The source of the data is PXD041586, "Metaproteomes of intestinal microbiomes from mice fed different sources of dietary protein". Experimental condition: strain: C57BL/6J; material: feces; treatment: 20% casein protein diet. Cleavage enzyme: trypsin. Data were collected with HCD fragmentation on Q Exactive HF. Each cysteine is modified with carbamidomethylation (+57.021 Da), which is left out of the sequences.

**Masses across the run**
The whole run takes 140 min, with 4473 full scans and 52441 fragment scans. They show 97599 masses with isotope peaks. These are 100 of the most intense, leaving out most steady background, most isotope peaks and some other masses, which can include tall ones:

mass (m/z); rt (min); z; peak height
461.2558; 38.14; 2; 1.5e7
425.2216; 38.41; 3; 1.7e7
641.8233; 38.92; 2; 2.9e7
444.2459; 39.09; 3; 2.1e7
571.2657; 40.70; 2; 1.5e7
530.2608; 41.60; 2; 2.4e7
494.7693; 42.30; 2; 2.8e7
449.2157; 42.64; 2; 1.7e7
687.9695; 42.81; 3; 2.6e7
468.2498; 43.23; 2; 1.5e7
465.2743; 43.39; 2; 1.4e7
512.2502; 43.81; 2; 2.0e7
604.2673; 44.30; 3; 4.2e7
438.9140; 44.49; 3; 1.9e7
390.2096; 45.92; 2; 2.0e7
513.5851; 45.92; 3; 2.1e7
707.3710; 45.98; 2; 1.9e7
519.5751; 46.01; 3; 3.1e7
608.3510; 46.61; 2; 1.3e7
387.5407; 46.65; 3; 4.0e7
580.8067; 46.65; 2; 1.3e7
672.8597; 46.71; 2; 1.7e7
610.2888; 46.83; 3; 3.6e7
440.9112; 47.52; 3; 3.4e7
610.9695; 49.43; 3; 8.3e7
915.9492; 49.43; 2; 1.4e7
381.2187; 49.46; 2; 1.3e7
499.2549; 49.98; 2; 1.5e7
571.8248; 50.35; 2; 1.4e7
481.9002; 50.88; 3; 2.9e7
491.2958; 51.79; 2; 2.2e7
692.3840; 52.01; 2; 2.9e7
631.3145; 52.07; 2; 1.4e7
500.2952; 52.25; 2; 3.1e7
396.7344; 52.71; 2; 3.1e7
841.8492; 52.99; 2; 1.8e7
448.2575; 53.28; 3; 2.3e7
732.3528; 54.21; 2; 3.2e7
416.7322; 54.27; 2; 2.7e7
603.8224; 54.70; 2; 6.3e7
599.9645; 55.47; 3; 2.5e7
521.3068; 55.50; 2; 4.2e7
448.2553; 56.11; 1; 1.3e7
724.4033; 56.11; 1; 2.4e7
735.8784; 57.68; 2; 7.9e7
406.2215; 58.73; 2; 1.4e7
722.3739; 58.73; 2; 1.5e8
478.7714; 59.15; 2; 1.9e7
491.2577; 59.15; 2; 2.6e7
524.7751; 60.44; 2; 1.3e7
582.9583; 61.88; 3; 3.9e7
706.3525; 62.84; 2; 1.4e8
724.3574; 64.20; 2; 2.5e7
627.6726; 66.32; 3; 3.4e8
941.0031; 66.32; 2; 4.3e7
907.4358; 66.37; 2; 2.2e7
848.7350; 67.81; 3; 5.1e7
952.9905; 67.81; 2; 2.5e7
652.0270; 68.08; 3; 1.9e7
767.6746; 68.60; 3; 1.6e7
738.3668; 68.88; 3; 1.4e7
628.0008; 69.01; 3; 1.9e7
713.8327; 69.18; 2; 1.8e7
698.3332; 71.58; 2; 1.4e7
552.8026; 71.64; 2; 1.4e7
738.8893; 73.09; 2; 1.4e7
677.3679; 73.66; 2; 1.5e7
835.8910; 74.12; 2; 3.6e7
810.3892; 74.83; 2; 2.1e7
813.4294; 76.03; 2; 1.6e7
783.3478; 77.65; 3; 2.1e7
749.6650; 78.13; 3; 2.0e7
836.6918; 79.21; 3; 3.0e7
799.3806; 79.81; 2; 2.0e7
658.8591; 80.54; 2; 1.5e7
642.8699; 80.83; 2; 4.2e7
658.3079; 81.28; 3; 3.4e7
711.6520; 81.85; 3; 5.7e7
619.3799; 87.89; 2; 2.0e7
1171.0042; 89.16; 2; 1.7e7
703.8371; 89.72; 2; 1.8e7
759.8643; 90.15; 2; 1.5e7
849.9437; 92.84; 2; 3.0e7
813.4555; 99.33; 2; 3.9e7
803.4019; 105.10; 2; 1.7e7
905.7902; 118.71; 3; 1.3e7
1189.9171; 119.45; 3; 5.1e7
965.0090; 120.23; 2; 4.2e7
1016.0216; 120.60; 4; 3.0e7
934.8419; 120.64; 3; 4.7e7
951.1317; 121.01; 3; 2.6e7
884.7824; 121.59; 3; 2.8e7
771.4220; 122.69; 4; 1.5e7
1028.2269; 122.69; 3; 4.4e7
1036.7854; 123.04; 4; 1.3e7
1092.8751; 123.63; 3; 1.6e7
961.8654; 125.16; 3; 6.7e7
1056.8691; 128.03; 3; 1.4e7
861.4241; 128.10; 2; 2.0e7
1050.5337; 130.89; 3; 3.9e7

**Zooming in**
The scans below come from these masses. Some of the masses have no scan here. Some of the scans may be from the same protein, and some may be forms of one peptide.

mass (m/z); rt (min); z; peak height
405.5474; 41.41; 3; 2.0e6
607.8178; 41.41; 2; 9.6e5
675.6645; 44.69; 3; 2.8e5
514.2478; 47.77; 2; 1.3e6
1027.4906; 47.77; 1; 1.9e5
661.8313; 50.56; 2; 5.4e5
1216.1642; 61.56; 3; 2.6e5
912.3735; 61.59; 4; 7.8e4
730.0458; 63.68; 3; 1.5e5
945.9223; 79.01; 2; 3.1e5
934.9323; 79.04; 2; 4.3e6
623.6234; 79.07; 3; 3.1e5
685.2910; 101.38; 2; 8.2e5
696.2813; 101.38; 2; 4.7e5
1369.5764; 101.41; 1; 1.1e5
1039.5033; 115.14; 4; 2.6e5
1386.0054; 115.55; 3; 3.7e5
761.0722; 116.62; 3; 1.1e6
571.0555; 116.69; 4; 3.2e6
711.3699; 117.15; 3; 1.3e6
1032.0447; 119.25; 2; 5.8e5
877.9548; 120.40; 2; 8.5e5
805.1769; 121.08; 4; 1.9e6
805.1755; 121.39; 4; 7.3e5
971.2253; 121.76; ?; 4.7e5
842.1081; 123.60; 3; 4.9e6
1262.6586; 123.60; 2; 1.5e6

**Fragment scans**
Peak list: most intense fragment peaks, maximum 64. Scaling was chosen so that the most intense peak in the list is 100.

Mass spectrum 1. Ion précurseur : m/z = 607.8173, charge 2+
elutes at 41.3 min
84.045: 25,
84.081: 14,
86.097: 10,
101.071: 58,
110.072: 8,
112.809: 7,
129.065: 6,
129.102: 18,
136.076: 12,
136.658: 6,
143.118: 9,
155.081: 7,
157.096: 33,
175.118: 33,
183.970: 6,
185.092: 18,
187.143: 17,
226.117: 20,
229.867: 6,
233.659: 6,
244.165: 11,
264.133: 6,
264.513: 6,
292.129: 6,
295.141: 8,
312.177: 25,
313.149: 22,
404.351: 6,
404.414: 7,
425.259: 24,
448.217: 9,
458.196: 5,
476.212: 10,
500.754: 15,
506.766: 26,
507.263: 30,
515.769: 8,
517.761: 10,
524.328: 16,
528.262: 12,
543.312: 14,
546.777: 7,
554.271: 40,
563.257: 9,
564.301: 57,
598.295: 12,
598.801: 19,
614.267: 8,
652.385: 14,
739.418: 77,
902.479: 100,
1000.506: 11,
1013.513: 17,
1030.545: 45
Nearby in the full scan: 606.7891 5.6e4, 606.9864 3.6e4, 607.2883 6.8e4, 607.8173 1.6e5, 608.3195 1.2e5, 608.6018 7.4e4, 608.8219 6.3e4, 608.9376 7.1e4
Assignments: 84.045 is Imm-Q-NH3; 86.097 is Imm-L/I; 101.071 is Imm-Q; 110.072 is Imm-H; 136.076 is Imm-Y; 157.096 is a2; 175.118 is y1; 185.092 is b2; 226.117 is PQ internal; 264.133 is QY-CO internal; 292.129 is QY internal; 295.141 is b3-H2O; 312.177 is y2; 313.149 is b3; 425.259 is y3; 448.217 is a4; 458.196 is b4-H2O; 476.212 is b4; 506.766 is y8-H2O(2+); 507.263 is y8-NH3(2+); 515.769 is y8(2+); 524.328 is y4; 564.301 is y9(2+); 652.385 is y5; 739.418 is y6; 902.479 is y7; 1013.513 is y8-NH3; 1030.545 is y8
Interpretation: SPQYSQVIHR 0.99
Source protein: Methanethiol oxidase (Selenbp1, P17563, Mus musculus) (or a close relative)

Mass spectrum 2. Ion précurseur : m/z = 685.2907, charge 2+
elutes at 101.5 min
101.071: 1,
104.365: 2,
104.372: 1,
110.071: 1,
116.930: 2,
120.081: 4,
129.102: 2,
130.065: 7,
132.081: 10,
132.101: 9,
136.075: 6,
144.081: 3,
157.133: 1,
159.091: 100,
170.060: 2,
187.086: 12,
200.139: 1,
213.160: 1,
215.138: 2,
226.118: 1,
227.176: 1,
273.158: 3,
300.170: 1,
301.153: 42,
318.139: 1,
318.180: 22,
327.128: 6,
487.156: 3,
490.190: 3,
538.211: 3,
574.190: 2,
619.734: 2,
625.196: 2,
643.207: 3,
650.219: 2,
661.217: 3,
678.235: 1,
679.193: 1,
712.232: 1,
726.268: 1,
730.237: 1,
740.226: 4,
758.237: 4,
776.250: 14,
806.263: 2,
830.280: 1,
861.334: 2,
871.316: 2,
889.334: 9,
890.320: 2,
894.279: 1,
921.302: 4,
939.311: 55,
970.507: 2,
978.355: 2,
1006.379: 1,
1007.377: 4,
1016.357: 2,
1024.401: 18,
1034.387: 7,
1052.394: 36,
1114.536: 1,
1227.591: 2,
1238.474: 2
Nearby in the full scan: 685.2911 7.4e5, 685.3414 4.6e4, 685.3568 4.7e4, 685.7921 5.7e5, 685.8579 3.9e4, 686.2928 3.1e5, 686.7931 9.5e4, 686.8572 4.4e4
Assignments: 132.101 is y1; 136.075 is Imm-Y; 159.091 is Imm-W; 300.170 is y2-H2O; 318.180 is y2; 327.128 is PGGD internal; 487.156 is PGGDC internal; 490.190 is b5; 574.190 is PGGDCS internal; 650.219 is b6; 921.302 is b9-H2O; 939.311 is b9; 1024.401 is a10; 1034.387 is b10-H2O; 1052.394 is b10; 1238.474 is b11
Interpretation: YPGGDCSSDIWI 0.85; else YPGGDCSSDIWL 0.15
Leucine and isoleucine cannot be told apart here.
Source protein: Methanethiol oxidase (Selenbp1, P17563, Mus musculus) (or a close relative)

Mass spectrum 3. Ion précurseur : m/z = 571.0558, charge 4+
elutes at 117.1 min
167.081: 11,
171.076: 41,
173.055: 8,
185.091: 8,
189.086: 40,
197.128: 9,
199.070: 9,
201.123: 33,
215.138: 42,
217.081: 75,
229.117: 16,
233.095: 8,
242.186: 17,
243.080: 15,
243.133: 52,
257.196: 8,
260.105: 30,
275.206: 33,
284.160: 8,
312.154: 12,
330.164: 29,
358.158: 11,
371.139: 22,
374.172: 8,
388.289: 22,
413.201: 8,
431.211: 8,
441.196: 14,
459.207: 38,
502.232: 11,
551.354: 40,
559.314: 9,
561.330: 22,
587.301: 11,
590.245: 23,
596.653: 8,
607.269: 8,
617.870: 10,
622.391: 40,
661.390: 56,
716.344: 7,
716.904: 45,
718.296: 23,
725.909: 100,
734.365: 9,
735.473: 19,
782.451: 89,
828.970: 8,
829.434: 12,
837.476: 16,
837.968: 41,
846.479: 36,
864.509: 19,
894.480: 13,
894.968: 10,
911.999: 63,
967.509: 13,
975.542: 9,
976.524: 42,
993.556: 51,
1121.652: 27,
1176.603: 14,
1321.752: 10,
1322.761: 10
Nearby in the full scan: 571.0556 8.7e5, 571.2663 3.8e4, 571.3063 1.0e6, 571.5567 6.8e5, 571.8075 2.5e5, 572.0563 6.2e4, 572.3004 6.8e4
Assignments: 189.086 is a2; 199.070 is b2-H2O; 201.123 is SL internal; 215.138 is LE-CO internal; 217.081 is b2; 229.117 is DL internal; 242.186 is LK internal; 243.133 is LE internal; 257.196 is y2-H2O; 260.105 is MQ internal; 275.206 is y2; 312.154 is b3-H2O; 330.164 is b3; 358.158 is DLE internal; 374.172 is LEM internal; 388.289 is y3; 431.211 is a4; 441.196 is b4-H2O; 459.207 is b4; 502.232 is LEMQ internal; 551.354 is y4; 561.330 is y9(2+); 590.245 is b5; 617.870 is y10(2+); 622.391 is y5; 661.390 is y11(2+); 716.904 is y12-H2O(2+); 725.909 is y12(2+); 735.473 is y6; 782.451 is y13(2+); 837.476 is y14-H2O(2+); 837.968 is y14-NH3(2+); 846.479 is y14(2+); 864.509 is y7; 911.999 is y15(2+); 967.509 is y16-H2O(2+); 975.542 is y8-H2O; 976.524 is y16(2+); 993.556 is y8; 1121.652 is y9
Interpretation: TDLEMQIESLKEELAYLKK 0.99
Source protein: Keratin, type I cytoskeletal 19 (Krt19, P19001, Mus musculus) (or a close relative)

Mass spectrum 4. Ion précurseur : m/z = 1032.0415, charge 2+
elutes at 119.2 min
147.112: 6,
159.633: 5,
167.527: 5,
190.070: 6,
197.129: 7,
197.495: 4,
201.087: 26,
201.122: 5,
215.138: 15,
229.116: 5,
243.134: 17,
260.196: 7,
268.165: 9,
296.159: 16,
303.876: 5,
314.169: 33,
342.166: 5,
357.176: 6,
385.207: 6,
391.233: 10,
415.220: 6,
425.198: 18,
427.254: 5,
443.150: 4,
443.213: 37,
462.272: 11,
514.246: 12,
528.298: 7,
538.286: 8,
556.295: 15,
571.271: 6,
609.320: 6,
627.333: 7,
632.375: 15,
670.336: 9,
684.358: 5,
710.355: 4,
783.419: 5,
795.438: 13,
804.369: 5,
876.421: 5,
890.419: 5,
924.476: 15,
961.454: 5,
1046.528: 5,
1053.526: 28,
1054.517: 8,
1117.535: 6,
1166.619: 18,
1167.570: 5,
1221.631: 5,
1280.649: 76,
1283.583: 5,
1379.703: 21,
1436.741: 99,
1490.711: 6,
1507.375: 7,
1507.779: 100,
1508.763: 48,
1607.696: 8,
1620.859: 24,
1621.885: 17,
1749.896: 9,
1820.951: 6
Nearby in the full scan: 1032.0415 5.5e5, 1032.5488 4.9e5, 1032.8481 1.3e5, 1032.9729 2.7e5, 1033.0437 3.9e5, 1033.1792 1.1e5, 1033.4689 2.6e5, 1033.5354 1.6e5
Assignments: none
Interpretation: no reliable match

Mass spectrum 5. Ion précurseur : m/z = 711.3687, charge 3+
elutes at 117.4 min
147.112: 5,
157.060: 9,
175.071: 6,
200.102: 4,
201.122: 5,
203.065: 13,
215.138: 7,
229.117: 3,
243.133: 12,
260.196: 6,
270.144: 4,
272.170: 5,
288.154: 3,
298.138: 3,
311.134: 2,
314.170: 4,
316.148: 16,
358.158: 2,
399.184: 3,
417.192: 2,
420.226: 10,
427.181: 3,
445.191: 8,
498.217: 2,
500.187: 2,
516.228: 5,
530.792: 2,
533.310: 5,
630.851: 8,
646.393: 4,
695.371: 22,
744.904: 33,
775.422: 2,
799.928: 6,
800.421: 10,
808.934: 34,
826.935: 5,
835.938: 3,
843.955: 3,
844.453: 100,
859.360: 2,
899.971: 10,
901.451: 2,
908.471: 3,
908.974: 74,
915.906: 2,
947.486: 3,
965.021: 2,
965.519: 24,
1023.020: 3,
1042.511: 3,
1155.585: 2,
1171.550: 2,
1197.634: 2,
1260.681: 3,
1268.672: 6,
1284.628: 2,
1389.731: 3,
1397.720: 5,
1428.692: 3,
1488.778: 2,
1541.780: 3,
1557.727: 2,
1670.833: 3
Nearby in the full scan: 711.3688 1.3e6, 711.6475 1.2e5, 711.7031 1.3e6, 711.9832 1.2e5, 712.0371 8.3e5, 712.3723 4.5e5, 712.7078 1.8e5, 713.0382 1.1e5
Assignments: 147.112 is y1; 175.071 is a2; 200.102 is AQ internal; 201.122 is SL internal; 203.065 is b2; 215.138 is LE-CO internal; 229.117 is DL internal; 243.133 is LE internal; 260.196 is y2; 288.154 is a3; 298.138 is b3-H2O; 314.170 is LEA internal; 316.148 is b3; 358.158 is DLE internal; 420.226 is y3; 427.181 is b4-H2O; 445.191 is b4; 498.217 is b5-H2O; 516.228 is b5; 530.792 is y8(2+); 533.310 is y4; 630.851 is y10(2+); 646.393 is y5; 695.371 is y11(2+); 744.904 is y12(2+); 799.928 is y13-H2O(2+); 800.421 is y13-NH3(2+); 808.934 is y13(2+); 835.938 is y14-NH3(2+); 844.453 is y14(2+); 899.971 is y15-H2O(2+); 908.974 is y15(2+); 965.519 is y16(2+); 1023.020 is y17(2+); 1260.681 is y10; 1389.731 is y11
Interpretation: SDLEAQVESLREELLCLK 0.99
Source protein: Keratin, type I cuticular Ha4 (Krt34, Q9D646, Mus musculus) (or a close relative), a common contaminant

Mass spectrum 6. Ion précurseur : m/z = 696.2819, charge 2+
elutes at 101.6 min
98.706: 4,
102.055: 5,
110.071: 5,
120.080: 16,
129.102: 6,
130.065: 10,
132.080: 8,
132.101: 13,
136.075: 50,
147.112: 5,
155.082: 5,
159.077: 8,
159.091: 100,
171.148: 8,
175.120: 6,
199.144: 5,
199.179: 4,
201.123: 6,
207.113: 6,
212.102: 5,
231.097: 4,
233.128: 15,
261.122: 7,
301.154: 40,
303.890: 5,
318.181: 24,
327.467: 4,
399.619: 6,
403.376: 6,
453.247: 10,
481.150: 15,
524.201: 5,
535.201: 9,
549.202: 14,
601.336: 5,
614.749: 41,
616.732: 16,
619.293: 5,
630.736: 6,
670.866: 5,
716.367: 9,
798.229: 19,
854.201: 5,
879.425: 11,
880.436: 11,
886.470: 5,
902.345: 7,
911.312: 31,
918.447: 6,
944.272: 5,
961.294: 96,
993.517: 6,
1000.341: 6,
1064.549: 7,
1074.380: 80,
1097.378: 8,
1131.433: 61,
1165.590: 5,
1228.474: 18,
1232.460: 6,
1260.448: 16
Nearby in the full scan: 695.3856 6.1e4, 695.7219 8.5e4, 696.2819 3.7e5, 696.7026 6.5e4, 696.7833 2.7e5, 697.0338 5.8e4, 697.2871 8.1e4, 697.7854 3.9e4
Assignments: 132.101 is y1; 136.075 is Imm-Y; 155.082 is PG internal; 159.091 is Imm-W; 212.102 is PGG internal; 233.128 is a2; 261.122 is b2; 318.181 is y2; 961.294 is b9; 1074.380 is b10; 1131.433 is y10; 1228.474 is y11; 1232.460 is a11; 1260.448 is b11
Interpretation: YPGGDCSSDIWI plus a sodium ion in place of a proton (+21.982 Da), site not determined 0.40
Source protein: Methanethiol oxidase (Selenbp1, P17563, Mus musculus) (or a close relative), if the peptide is right

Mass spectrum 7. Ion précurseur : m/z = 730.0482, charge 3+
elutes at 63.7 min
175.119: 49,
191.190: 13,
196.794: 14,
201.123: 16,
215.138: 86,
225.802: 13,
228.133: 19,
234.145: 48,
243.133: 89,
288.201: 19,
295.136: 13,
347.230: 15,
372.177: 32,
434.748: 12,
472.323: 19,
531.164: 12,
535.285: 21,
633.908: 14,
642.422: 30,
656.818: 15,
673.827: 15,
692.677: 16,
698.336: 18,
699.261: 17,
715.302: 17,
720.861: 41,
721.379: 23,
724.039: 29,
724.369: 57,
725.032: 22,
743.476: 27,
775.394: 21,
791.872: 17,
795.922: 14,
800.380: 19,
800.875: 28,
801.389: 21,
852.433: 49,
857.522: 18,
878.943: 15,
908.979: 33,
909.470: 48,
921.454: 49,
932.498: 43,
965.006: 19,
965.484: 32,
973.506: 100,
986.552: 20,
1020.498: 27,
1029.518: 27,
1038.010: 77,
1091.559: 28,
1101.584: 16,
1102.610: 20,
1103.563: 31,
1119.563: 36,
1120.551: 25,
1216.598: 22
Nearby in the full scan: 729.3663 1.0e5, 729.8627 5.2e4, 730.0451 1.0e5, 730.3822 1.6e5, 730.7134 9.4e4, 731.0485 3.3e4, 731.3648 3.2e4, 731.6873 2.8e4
Assignments: none
Interpretation: no confident match

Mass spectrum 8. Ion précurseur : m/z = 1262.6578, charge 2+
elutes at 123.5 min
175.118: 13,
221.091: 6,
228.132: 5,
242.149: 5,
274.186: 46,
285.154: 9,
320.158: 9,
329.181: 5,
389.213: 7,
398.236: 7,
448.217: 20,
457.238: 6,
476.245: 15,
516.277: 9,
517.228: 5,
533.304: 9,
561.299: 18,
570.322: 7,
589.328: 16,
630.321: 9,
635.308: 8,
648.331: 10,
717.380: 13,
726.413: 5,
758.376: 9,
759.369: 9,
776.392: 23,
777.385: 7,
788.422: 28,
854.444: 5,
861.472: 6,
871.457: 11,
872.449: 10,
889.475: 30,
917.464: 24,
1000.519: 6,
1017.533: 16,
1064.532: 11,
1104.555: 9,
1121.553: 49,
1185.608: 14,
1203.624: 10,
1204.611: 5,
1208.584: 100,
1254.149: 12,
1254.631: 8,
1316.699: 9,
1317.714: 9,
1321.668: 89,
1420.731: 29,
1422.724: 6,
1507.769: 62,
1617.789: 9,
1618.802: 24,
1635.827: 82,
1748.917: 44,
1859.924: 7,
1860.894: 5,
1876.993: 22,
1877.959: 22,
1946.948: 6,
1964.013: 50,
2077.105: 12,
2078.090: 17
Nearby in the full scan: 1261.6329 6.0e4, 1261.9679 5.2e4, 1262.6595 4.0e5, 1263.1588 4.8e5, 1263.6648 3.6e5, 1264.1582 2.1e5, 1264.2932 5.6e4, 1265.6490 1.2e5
Assignments: 175.118 is y1; 221.091 is b2; 228.132 is VQ internal; 242.149 is QL internal; 274.186 is y2; 285.154 is GVQ internal; 320.158 is b3; 329.181 is QLS internal; 389.213 is y3; 398.236 is GVQL internal; 448.217 is b4; 457.238 is QLSQ internal; 476.245 is y4; 533.304 is a5; 561.299 is b5; 589.328 is y5; 630.321 is b6-H2O; 648.331 is b6; 717.380 is y6; 758.376 is b7-H2O; 759.369 is b7-NH3; 776.392 is b7; 788.422 is y7; 871.457 is b8-H2O; 872.449 is b8-NH3; 889.475 is b8; 917.464 is y8; 1017.533 is b9; 1064.532 is y9; 1104.555 is b10; 1121.553 is y10; 1203.624 is b11; 1208.584 is y11; 1254.149 is prec-NH3(2+); 1321.668 is y12; 1420.731 is y13; 1507.769 is y14; 1618.802 is y15-NH3; 1635.827 is y15; 1748.917 is y16; 1859.924 is y17-NH3; 1964.013 is y18
Interpretation: YGVQLSQIQSVISGFEAQLSDVR 0.99
Source protein: Keratin, type I cytoskeletal 19 (Krt19, P19001, Mus musculus) (or a close relative)

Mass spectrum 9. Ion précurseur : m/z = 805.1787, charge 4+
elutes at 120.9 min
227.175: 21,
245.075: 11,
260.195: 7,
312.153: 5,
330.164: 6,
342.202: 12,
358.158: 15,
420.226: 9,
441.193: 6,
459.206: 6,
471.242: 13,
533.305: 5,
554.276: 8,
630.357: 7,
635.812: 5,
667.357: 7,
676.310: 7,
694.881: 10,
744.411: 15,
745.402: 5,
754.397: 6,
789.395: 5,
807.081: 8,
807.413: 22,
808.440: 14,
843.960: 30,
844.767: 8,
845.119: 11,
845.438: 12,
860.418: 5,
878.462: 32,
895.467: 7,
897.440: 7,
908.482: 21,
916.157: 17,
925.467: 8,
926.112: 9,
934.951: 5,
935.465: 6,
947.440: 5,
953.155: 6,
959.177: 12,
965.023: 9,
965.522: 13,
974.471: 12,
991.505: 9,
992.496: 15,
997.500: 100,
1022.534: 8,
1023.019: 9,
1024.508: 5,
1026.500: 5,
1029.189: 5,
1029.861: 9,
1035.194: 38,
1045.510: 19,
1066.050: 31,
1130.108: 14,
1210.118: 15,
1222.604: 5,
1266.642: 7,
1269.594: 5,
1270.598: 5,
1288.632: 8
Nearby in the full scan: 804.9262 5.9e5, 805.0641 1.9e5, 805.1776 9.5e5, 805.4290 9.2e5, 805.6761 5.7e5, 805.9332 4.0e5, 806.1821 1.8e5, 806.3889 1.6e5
Assignments: 227.175 is b2; 245.075 is DE internal; 260.195 is y2; 312.153 is ESL-H2O internal; 330.164 is ESL internal; 342.202 is b3; 358.158 is LDE internal; 420.226 is y3; 459.206 is DELT internal; 471.242 is b4; 533.305 is y4; 630.357 is y10(2+); 635.812 is b11-H2O(2+); 667.357 is b6-H2O; 694.881 is y11(2+); 744.411 is y12(2+); 807.081 is y20(3+); 807.413 is y20(3+) M+1; 808.440 is y13(2+); 843.960 is y14(2+); 844.767 is y21(3+); 878.462 is y22(3+); 895.467 is b23(3+); 908.482 is y15(2+); 916.157 is y23(3+); 959.177 is y24(3+); 965.023 is y16(2+); 965.522 is y16(2+) M+1; 997.500 is y25(3+); 1022.534 is y17(2+); 1023.019 is b18(2+); 1035.194 is y26(3+); 1066.050 is y18(2+); 1130.108 is y19(2+); 1210.118 is y20(2+); 1266.642 is y21(2+); 1288.632 is b11
Interpretation: ILDELTLCKSDLEAQVESLRQELLCLK picked at isotope +1 0.90

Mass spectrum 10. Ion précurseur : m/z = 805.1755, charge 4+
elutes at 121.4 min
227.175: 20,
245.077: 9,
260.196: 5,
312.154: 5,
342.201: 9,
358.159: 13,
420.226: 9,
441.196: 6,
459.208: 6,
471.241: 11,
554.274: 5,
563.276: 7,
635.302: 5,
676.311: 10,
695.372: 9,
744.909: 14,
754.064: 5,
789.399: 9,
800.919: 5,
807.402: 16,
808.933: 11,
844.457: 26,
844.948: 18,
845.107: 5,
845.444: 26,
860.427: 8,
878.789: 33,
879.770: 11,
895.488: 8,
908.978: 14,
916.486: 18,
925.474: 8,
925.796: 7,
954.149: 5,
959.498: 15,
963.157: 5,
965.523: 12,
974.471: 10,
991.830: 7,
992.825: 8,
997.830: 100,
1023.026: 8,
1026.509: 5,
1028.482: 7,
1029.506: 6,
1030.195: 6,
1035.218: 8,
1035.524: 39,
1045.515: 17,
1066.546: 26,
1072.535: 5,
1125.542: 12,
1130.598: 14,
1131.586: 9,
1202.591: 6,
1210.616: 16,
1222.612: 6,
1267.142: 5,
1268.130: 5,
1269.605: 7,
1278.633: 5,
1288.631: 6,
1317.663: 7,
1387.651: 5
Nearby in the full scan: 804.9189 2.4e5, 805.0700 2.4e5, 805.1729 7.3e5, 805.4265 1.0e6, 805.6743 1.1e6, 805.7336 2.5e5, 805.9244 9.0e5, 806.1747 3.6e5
Against scan 5, the neutral mass is about 1085.59 Da heavier. Recurring here: scan 5's y2, y3, y11(2+), y12(2+), y13(2+), y14(2+), y15(2+) and y16(2+). Moved by the same mass: that scan's b2 to 1288.631 (b11 here).
Assignments: 227.175 is b2; 245.077 is DE internal; 260.196 is y2; 342.201 is b3; 358.159 is LDE internal; 420.226 is y3; 459.208 is DELT internal; 471.241 is b4; 695.372 is y11(2+); 744.909 is y12(2+); 754.064 is y19(3+); 800.919 is prec-NH3(4+); 807.402 is y20(3+); 808.933 is y13(2+); 844.457 is y14(2+); 845.107 is y21(3+); 878.789 is y22(3+); 908.978 is y15(2+); 916.486 is y23(3+); 959.498 is y24(3+); 965.523 is y16(2+); 997.830 is y25(3+); 1023.026 is b18(2+); 1035.524 is y26(3+); 1066.546 is y18(2+); 1130.598 is y19(2+); 1210.616 is y20(2+); 1267.142 is y21(2+); 1288.631 is b11; 1317.663 is y22(2+)
Interpretation: ILDELTLCKSDLEAQVESLREELLCLK 0.99
Source protein: Keratin, type I cuticular Ha4 (Krt34, Q9D646, Mus musculus) (or a close relative), a common contaminant

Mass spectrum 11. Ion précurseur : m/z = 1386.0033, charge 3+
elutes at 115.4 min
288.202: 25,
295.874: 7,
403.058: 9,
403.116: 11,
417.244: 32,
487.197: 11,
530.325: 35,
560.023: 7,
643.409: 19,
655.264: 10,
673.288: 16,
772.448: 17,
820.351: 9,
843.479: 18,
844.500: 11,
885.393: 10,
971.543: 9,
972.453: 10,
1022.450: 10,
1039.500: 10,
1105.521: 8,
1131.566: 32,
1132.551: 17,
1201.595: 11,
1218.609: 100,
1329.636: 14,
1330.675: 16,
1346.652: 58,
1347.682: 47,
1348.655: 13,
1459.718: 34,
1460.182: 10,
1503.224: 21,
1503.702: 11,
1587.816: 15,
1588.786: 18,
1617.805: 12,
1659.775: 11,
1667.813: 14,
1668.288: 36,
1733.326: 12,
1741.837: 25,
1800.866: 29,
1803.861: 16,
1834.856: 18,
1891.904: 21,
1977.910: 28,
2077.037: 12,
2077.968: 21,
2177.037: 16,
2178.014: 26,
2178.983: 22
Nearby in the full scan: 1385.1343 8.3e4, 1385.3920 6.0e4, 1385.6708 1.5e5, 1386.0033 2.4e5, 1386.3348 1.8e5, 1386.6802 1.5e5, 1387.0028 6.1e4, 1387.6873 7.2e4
Assignments: 288.202 is y2; 417.244 is y3; 487.197 is b4; 530.325 is y4; 643.409 is y5; 655.264 is b5-H2O; 673.288 is b5; 772.448 is y6; 820.351 is b6; 843.479 is y7; 971.543 is y8; 1022.450 is b8; 1039.500 is b17(2+); 1131.566 is y9; 1132.551 is b19(2+); 1201.595 is y10-NH3; 1218.609 is y10; 1329.636 is y11-NH3; 1330.675 is y23(2+); 1346.652 is y11; 1459.718 is y25(2+); 1460.182 is b25-H2O(2+); 1503.224 is y26(2+); 1503.702 is b26-H2O(2+); 1588.786 is y13; 1617.805 is y28(2+); 1659.775 is y29-NH3(2+); 1668.288 is y29(2+); 1733.326 is y30-NH3(2+); 1741.837 is y30(2+); 1834.856 is y31(2+); 1891.904 is y16; 2077.968 is b17; 2177.037 is b18
Interpretation: EVEEWFTTQSEELNKQVVSSSEQ[+0.9840]LQSCQAEIIELR picked at isotope +1 0.45; else EVEEWFTTQSEELN[+0.9840]KQVVSSSEQLQSCQAEIIELR picked at isotope +1 0.35; else EVEEWFTTQSEELNKQ[+0.9840]VVSSSEQLQSCQAEIIELR picked at isotope +1 0.10
Source protein: Keratin, type I cuticular Ha4 (Krt34, Q9D646, Mus musculus) (or a close relative), a common contaminant

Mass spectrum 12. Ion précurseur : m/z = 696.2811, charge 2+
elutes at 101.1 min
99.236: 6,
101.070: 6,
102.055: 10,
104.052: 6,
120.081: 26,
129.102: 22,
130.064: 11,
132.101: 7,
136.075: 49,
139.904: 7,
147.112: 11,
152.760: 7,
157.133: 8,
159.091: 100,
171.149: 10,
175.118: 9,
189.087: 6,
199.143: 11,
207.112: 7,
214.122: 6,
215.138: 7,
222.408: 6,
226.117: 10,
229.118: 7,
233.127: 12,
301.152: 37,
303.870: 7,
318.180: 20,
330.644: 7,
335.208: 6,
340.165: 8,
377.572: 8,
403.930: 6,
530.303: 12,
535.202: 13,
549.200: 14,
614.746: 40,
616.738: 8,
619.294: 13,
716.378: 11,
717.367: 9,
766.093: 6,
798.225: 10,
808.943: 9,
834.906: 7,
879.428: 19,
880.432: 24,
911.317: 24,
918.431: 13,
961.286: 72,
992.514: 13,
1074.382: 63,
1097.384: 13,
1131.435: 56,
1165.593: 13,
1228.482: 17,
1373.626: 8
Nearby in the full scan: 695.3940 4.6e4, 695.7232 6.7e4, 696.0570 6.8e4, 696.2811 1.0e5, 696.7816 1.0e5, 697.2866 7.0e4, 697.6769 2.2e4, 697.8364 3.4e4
Assignments: 132.101 is y1; 136.075 is Imm-Y; 159.091 is Imm-W; 229.118 is DI internal; 233.127 is a2; 318.180 is y2; 961.286 is b9; 1074.382 is b10; 1131.435 is y10; 1228.482 is y11
Interpretation: YPGGDCSSDIWI with a sodium ion in place of a proton (+21.982 Da); the site is not settled 0.40
Source protein: Methanethiol oxidase (Selenbp1, P17563, Mus musculus) (or a close relative), if the peptide is right

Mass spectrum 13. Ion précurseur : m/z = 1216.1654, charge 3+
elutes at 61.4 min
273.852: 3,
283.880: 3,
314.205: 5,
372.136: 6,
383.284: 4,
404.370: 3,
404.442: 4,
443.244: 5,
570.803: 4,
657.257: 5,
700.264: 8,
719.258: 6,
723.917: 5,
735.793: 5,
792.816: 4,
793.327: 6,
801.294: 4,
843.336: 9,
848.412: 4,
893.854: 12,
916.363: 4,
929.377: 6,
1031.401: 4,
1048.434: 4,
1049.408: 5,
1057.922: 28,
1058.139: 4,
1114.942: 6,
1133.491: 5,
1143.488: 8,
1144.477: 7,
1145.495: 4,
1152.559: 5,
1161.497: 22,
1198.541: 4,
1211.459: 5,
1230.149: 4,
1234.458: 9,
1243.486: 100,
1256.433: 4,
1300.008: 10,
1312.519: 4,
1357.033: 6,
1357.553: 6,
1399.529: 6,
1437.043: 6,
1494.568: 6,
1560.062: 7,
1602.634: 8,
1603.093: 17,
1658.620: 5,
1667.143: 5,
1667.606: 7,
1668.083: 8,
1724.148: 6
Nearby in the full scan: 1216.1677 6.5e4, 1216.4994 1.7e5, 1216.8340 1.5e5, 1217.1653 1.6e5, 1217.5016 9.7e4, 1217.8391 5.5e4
Assignments: 314.205 is b3; 443.244 is b4; 700.264 is y13(2+); 735.793 is y14(2+); 792.816 is y15(2+); 843.336 is y16(2+); 848.412 is y8; 893.854 is y17(2+); 916.363 is b8-H2O; 929.377 is y18(2+); 1031.401 is b9-NH3; 1048.434 is b9; 1049.408 is y20-NH3(2+); 1057.922 is y20(2+); 1114.942 is y21(2+); 1143.488 is b10-H2O; 1144.477 is b10-NH3; 1161.497 is b10; 1234.458 is y23-H2O(2+); 1243.486 is y23(2+); 1300.008 is y24(2+); 1312.519 is y12; 1357.033 is y25(2+); 1399.529 is y13; 1437.043 is y26(2+); 1494.568 is y27(2+); 1602.634 is y29(2+); 1658.620 is y30-NH3(2+); 1667.143 is y30(2+)
Interpretation: SLLESEDCNLPCNPCATTNASGSCCGPCGSSKR 0.99
Source protein: Keratin, type I cuticular Ha4 (Krt34, Q9D646, Mus musculus) (or a close relative), a common contaminant

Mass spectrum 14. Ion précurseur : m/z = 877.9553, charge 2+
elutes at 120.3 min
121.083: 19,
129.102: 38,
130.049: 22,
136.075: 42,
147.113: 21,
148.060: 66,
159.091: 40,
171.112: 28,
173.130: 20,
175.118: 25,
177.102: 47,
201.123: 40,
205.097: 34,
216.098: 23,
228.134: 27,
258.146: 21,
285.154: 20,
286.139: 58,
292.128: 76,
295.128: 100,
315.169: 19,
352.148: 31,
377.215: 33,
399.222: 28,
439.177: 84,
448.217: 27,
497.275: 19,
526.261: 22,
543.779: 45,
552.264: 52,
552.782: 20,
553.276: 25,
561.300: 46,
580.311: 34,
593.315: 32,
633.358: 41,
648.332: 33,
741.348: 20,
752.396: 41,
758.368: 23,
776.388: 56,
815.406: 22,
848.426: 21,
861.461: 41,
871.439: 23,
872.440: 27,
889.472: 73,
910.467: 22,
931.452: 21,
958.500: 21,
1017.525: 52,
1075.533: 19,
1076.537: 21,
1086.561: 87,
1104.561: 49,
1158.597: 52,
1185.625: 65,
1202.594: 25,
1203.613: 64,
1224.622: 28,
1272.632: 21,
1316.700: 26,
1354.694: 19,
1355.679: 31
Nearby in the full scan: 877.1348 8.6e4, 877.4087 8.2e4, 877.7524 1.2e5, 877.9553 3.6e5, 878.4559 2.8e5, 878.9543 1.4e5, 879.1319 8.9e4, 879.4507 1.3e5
Compared with scan 8, the neutral mass is about 769.40 Da lighter. The peaks in common include that scan's b4, b5, b6, b7, b8, b9 and b10. Shifted by that mass: that scan's y8 to 148.060 (y1 here), y9 to 295.128 (y2 here), y10 to 352.148 (y3 here), y11 to 439.177 (y4 here), y12 to 552.264 (y5 here).
Assignments: 130.049 is y1-H2O; 136.075 is Imm-Y; 148.060 is y1; 177.102 is GF-CO internal; 201.123 is LS internal; 205.097 is GF internal; 216.098 is SQ internal; 228.134 is VQ internal; 258.146 is ISG internal; 285.154 is GVQ internal; 292.128 is SGF internal; 295.128 is y2; 352.148 is y3; 439.177 is y4; 448.217 is b4; 552.264 is y5; 561.300 is b5; 648.332 is b6; 776.388 is b7; 872.440 is b8-NH3; 889.472 is b8; 1017.525 is b9; 1086.561 is b10-H2O; 1104.561 is b10; 1185.625 is b11-H2O
Interpretation: YGVQLSQIQSVISGFE 0.99
Source protein: Keratin, type I cytoskeletal 19 (Krt19, P19001, Mus musculus) (or a close relative)

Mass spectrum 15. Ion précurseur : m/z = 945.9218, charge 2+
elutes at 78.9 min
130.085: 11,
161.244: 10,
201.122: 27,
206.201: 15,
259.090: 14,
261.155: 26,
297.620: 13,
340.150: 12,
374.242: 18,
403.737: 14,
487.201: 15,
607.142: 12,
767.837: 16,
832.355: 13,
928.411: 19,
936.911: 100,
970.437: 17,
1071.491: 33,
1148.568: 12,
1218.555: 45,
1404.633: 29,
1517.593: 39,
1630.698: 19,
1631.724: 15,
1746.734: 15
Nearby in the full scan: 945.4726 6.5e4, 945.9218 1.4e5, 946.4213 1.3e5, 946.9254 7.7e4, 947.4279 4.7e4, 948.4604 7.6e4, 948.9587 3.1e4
Assignments: 130.085 is y1-NH3; 201.122 is a2; 259.090 is EE internal; 261.155 is y2; 340.150 is b3-H2O; 374.242 is y3; 487.201 is b4; 936.911 is prec-H2O(2+); 970.437 is y8; 1071.491 is y9; 1218.555 is y10; 1404.633 is y11; 1517.593 is b12; 1630.698 is b13
Interpretation: EVEEWFTTQSEELNK, carrying a sodium ion in place of a proton (+21.982 Da) at an undetermined site 0.40
Source protein: Keratin, type I cuticular Ha4 (Krt34, Q9D646, Mus musculus) (or a close relative), a common contaminant, if the peptide is right

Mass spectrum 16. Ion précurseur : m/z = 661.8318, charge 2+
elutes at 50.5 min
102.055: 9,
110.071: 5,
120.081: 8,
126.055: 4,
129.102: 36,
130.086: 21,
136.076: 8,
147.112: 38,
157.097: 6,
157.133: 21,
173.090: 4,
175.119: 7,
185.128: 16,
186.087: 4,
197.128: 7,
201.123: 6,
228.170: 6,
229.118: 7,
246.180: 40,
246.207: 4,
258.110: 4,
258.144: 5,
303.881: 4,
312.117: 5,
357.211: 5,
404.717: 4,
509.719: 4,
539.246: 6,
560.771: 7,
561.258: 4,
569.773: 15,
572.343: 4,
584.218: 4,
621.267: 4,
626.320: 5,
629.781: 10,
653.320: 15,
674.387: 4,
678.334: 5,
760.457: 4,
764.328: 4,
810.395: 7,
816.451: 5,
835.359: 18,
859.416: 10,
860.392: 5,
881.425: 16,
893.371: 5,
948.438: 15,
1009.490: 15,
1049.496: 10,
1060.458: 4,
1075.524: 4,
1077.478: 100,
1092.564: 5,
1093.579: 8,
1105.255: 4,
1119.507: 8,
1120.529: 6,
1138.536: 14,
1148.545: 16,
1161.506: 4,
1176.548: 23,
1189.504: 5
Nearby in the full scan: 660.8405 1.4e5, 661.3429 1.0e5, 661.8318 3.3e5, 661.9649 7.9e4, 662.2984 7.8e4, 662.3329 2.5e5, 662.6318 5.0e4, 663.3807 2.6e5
Assignments: 102.055 is Imm-E; 129.102 is y1-H2O; 130.086 is y1-NH3; 147.112 is y1; 157.133 is a2; 185.128 is b2; 186.087 is AN internal; 201.123 is EV-CO internal; 228.170 is y2-H2O; 229.118 is EV internal; 246.180 is y2; 258.110 is EQ internal; 357.211 is y3-H2O; 561.258 is y10-NH3(2+); 569.773 is y10(2+); 653.320 is prec-NH3(2+); 810.395 is y7; 835.359 is b8; 881.425 is y8; 948.438 is b9; 1009.490 is y9; 1060.458 is b10-NH3; 1077.478 is b10; 1120.529 is y10-H2O; 1138.536 is y10; 1176.548 is b11
Interpretation: ALEQANGELEVK, carrying a sodium ion in place of a proton (+21.982 Da) at an undetermined site 0.90
Source protein: Keratin, type I cytoskeletal 19 (Krt19, P19001, Mus musculus) (or a close relative)

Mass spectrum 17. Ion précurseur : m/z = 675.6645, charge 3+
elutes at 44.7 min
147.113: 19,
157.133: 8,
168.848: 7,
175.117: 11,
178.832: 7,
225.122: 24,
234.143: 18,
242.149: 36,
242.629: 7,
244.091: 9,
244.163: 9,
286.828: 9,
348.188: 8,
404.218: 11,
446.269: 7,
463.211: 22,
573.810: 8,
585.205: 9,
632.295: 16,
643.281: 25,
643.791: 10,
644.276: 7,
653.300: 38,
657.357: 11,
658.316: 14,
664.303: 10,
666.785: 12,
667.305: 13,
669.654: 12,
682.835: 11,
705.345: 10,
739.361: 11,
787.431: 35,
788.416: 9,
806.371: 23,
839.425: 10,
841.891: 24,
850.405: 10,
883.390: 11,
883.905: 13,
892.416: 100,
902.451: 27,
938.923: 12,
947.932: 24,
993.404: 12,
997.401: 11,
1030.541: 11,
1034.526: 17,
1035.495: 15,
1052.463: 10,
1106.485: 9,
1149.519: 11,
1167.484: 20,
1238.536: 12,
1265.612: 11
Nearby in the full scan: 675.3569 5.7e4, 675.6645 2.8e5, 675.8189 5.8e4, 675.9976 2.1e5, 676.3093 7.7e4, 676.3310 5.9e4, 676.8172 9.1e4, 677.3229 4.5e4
Assignments: 147.113 is y1; 225.122 is b2-NH3; 234.143 is y2; 242.149 is b2; 669.654 is prec-H2O(3+); 705.345 is y12(2+); 787.431 is y7; 806.371 is y14(2+); 841.891 is y15(2+); 883.905 is y16-NH3(2+); 892.416 is y16(2+); 902.451 is y8; 947.932 is y17-NH3(2+); 1030.541 is y9; 1106.485 is b10-NH3; 1238.536 is b11
Interpretation: LQTASDESYKDPTNIQSK 0.99
Source protein: Spectrin alpha chain, non-erythrocytic 1 (Sptan1, P16546, Mus musculus)

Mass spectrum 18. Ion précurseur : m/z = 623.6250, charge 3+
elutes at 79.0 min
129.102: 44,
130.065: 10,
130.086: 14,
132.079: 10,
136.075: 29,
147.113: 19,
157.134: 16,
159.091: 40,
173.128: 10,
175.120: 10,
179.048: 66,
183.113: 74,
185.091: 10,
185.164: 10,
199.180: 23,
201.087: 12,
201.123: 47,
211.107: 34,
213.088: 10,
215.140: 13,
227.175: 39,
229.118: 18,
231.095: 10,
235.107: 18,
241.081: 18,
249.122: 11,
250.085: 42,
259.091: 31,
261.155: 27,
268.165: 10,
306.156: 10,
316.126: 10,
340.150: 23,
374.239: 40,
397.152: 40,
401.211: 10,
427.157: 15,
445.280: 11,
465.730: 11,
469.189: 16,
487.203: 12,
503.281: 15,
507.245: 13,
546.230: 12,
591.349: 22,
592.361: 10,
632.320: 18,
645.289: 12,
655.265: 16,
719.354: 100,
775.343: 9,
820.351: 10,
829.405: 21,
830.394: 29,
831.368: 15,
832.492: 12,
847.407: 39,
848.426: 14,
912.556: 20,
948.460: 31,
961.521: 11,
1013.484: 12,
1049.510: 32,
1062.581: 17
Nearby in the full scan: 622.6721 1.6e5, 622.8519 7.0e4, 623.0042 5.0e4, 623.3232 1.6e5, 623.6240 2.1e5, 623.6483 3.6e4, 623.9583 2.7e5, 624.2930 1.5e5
Assignments: 129.102 is y1-H2O; 130.086 is y1-NH3; 147.113 is y1; 159.091 is Imm-W; 201.123 is a2; 211.107 is b2-H2O; 229.118 is b2; 231.095 is EE-CO internal; 241.081 is EE-H2O internal; 249.122 is FT internal; 259.091 is EE internal; 261.155 is y2; 316.126 is EW internal; 340.150 is b3-H2O; 374.239 is y3; 465.730 is y8-H2O(2+); 469.189 is b4-H2O; 487.203 is b4; 503.281 is y4; 632.320 is y5; 655.265 is b5-H2O; 719.354 is y6; 820.351 is b6; 829.405 is y7-H2O; 830.394 is y7-NH3; 847.407 is y7; 948.460 is y8; 1049.510 is y9
Interpretation: EVEEWFTTQSEELNK 0.99
Source protein: Keratin, type I cuticular Ha4 (Krt34, Q9D646, Mus musculus) (or a close relative), a common contaminant

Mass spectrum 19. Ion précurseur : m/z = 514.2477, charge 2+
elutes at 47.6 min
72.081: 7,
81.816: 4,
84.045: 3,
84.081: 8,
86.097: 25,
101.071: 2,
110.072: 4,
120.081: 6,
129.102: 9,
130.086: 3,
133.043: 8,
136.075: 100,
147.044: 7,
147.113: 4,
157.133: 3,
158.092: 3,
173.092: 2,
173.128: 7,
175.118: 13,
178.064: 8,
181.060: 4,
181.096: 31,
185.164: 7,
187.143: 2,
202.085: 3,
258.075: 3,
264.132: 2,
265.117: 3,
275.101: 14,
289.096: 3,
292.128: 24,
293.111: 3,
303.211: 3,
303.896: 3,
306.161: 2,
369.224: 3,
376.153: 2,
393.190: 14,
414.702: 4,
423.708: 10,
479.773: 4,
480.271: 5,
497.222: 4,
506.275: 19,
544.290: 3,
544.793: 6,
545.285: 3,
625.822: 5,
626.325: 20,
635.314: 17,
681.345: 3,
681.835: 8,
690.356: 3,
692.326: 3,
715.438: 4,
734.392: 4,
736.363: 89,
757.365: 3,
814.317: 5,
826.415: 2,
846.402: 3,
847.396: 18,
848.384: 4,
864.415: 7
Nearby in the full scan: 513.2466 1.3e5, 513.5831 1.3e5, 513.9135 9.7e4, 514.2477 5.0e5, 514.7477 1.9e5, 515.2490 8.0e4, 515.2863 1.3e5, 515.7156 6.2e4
Assignments: 84.045 is Imm-E-H2O; 86.097 is Imm-L/I; 101.071 is Imm-Q; 136.075 is Imm-Y; 158.092 is y1-NH3; 175.118 is y1; 264.132 is a2; 275.101 is b2-NH3; 292.128 is b2; 306.161 is y2; 376.153 is b3-NH3; 393.190 is y3; 423.708 is y7-H2O(2+); 506.275 is y4; 736.363 is y6; 846.402 is y7-H2O; 847.396 is y7-NH3; 864.415 is y7
Interpretation: YQTELSMR 0.99
Source protein: Keratin, type I cuticular Ha4 (Krt34, Q9D646, Mus musculus) (or a close relative), a common contaminant

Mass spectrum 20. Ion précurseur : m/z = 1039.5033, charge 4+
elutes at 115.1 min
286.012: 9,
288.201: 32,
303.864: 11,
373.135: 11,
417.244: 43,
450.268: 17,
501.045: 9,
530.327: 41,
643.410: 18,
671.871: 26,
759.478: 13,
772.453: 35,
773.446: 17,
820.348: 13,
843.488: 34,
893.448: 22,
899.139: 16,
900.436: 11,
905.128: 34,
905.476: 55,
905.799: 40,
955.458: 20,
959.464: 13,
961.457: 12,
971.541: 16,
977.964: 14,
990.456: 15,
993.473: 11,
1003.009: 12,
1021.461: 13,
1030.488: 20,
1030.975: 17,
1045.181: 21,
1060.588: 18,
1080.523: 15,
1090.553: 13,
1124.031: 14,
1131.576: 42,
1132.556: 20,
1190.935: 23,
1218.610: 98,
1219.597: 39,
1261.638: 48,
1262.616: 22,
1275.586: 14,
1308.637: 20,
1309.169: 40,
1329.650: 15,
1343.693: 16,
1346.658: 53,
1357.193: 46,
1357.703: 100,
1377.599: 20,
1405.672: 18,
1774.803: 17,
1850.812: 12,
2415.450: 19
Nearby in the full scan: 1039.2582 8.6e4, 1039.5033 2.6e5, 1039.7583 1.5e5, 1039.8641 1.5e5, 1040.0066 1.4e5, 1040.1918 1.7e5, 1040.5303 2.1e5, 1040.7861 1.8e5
Assignments: 288.201 is y2; 417.244 is y3; 530.327 is y4; 643.410 is y5; 772.453 is y6; 820.348 is b6; 843.488 is y7; 971.541 is y8; 1030.975 is b17-NH3(2+); 1131.576 is y9; 1218.610 is y10; 1329.650 is y11-NH3; 1346.658 is y11
Interpretation: EVEEWFTTQSEELNKQVVSSSEQLQSCQAEIIELR picked at isotope +1 0.80; else EVEEWFTTQSEELN[+0.9840]KQVVSSSEQLQSCQAEIIELR 0.05
The 1 Da shift has two readings: isotope or deamidation.
Source protein: Keratin, type I cuticular Ha4 (Krt34, Q9D646, Mus musculus) (or a close relative), a common contaminant

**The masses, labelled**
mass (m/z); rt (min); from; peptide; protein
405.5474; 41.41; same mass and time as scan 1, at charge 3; SPQYSQVIHR; Selenbp1 (or a close relative)
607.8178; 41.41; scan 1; SPQYSQVIHR; Selenbp1 (or a close relative)
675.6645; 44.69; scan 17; LQTASDESYKDPTNIQSK; Sptan1
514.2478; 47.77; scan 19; YQTELSMR; Krt34 (or a close relative), a contaminant
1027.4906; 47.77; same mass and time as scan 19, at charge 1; YQTELSMR; Krt34 (or a close relative), a contaminant
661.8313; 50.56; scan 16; ALEQANGELEVK and a sodium ion in place of a proton (+21.982 Da), position not fixed by the fragments; Krt19 (or a close relative)
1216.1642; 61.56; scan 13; SLLESEDCNLPCNPCATTNASGSCCGPCGSSKR; Krt34 (or a close relative), a contaminant
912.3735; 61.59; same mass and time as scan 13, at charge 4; SLLESEDCNLPCNPCATTNASGSCCGPCGSSKR; Krt34 (or a close relative), a contaminant
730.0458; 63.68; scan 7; unknown; -
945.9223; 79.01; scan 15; EVEEWFTTQSEELNK, carrying a sodium ion in place of a proton (+21.982 Da) at an undetermined site (only a guess); Krt34 (or a close relative), a contaminant, if the peptide is right
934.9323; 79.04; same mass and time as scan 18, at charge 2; EVEEWFTTQSEELNK; Krt34 (or a close relative), a contaminant
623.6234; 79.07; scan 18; EVEEWFTTQSEELNK; Krt34 (or a close relative), a contaminant
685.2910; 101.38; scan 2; YPGGDCSSDIWI; Selenbp1 (or a close relative)
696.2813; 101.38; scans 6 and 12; YPGGDCSSDIWI with a sodium ion in place of a proton (+21.982 Da); the site is not settled (only a guess); Selenbp1 (or a close relative), if the peptide is right
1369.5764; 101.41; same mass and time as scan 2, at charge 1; YPGGDCSSDIWI; Selenbp1 (or a close relative)
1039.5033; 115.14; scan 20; EVEEWFTTQSEELNKQVVSSSEQLQSCQAEIIELR picked at isotope +1 (uncertain); Krt34 (or a close relative), a contaminant
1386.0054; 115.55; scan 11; EVEEWFTTQSEELNKQVVSSSEQ[+0.9840]LQSCQAEIIELR picked at isotope +1 (uncertain); Krt34 (or a close relative), a contaminant
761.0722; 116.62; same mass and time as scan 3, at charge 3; TDLEMQIESLKEELAYLKK; Krt19 (or a close relative)
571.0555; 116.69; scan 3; TDLEMQIESLKEELAYLKK; Krt19 (or a close relative)
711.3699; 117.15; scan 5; SDLEAQVESLREELLCLK; Krt34 (or a close relative), a contaminant
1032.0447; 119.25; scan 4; unknown; -
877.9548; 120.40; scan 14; YGVQLSQIQSVISGFE; Krt19 (or a close relative)
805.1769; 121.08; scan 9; ILDELTLCKSDLEAQVESLRQELLCLK picked at isotope +1; -
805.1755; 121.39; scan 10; ILDELTLCKSDLEAQVESLREELLCLK; Krt34 (or a close relative), a contaminant
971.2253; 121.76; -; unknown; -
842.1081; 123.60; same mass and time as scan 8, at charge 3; YGVQLSQIQSVISGFEAQLSDVR; Krt19 (or a close relative)
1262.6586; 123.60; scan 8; YGVQLSQIQSVISGFEAQLSDVR; Krt19 (or a close relative)

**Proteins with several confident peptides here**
- Scans 1 and 2: 2 peptides of Methanethiol oxidase (Selenbp1, P17563, Mus musculus). These scans cover residues 53-62 and 461-472 of its 472 residues. Each could also come from a close relative. Scans 6 and 12 may belong here too.
- Scans 3, 8, 14 and 16: 4 peptides of Keratin, type I cytoskeletal 19 (Krt19, P19001, Mus musculus). These scans cover residues 103-114, 201-219 and 334-356 of its 403 residues.
- Scans 5, 10, 11, 13, 18, 19 and 20: 6 peptides of Keratin, type I cuticular Ha4 (Krt34, Q9D646, Mus musculus), a common contaminant. These scans cover residues 145-152, 165-191, 242-276 and 358-390 of its 392 residues. Scan 15 may belong here too.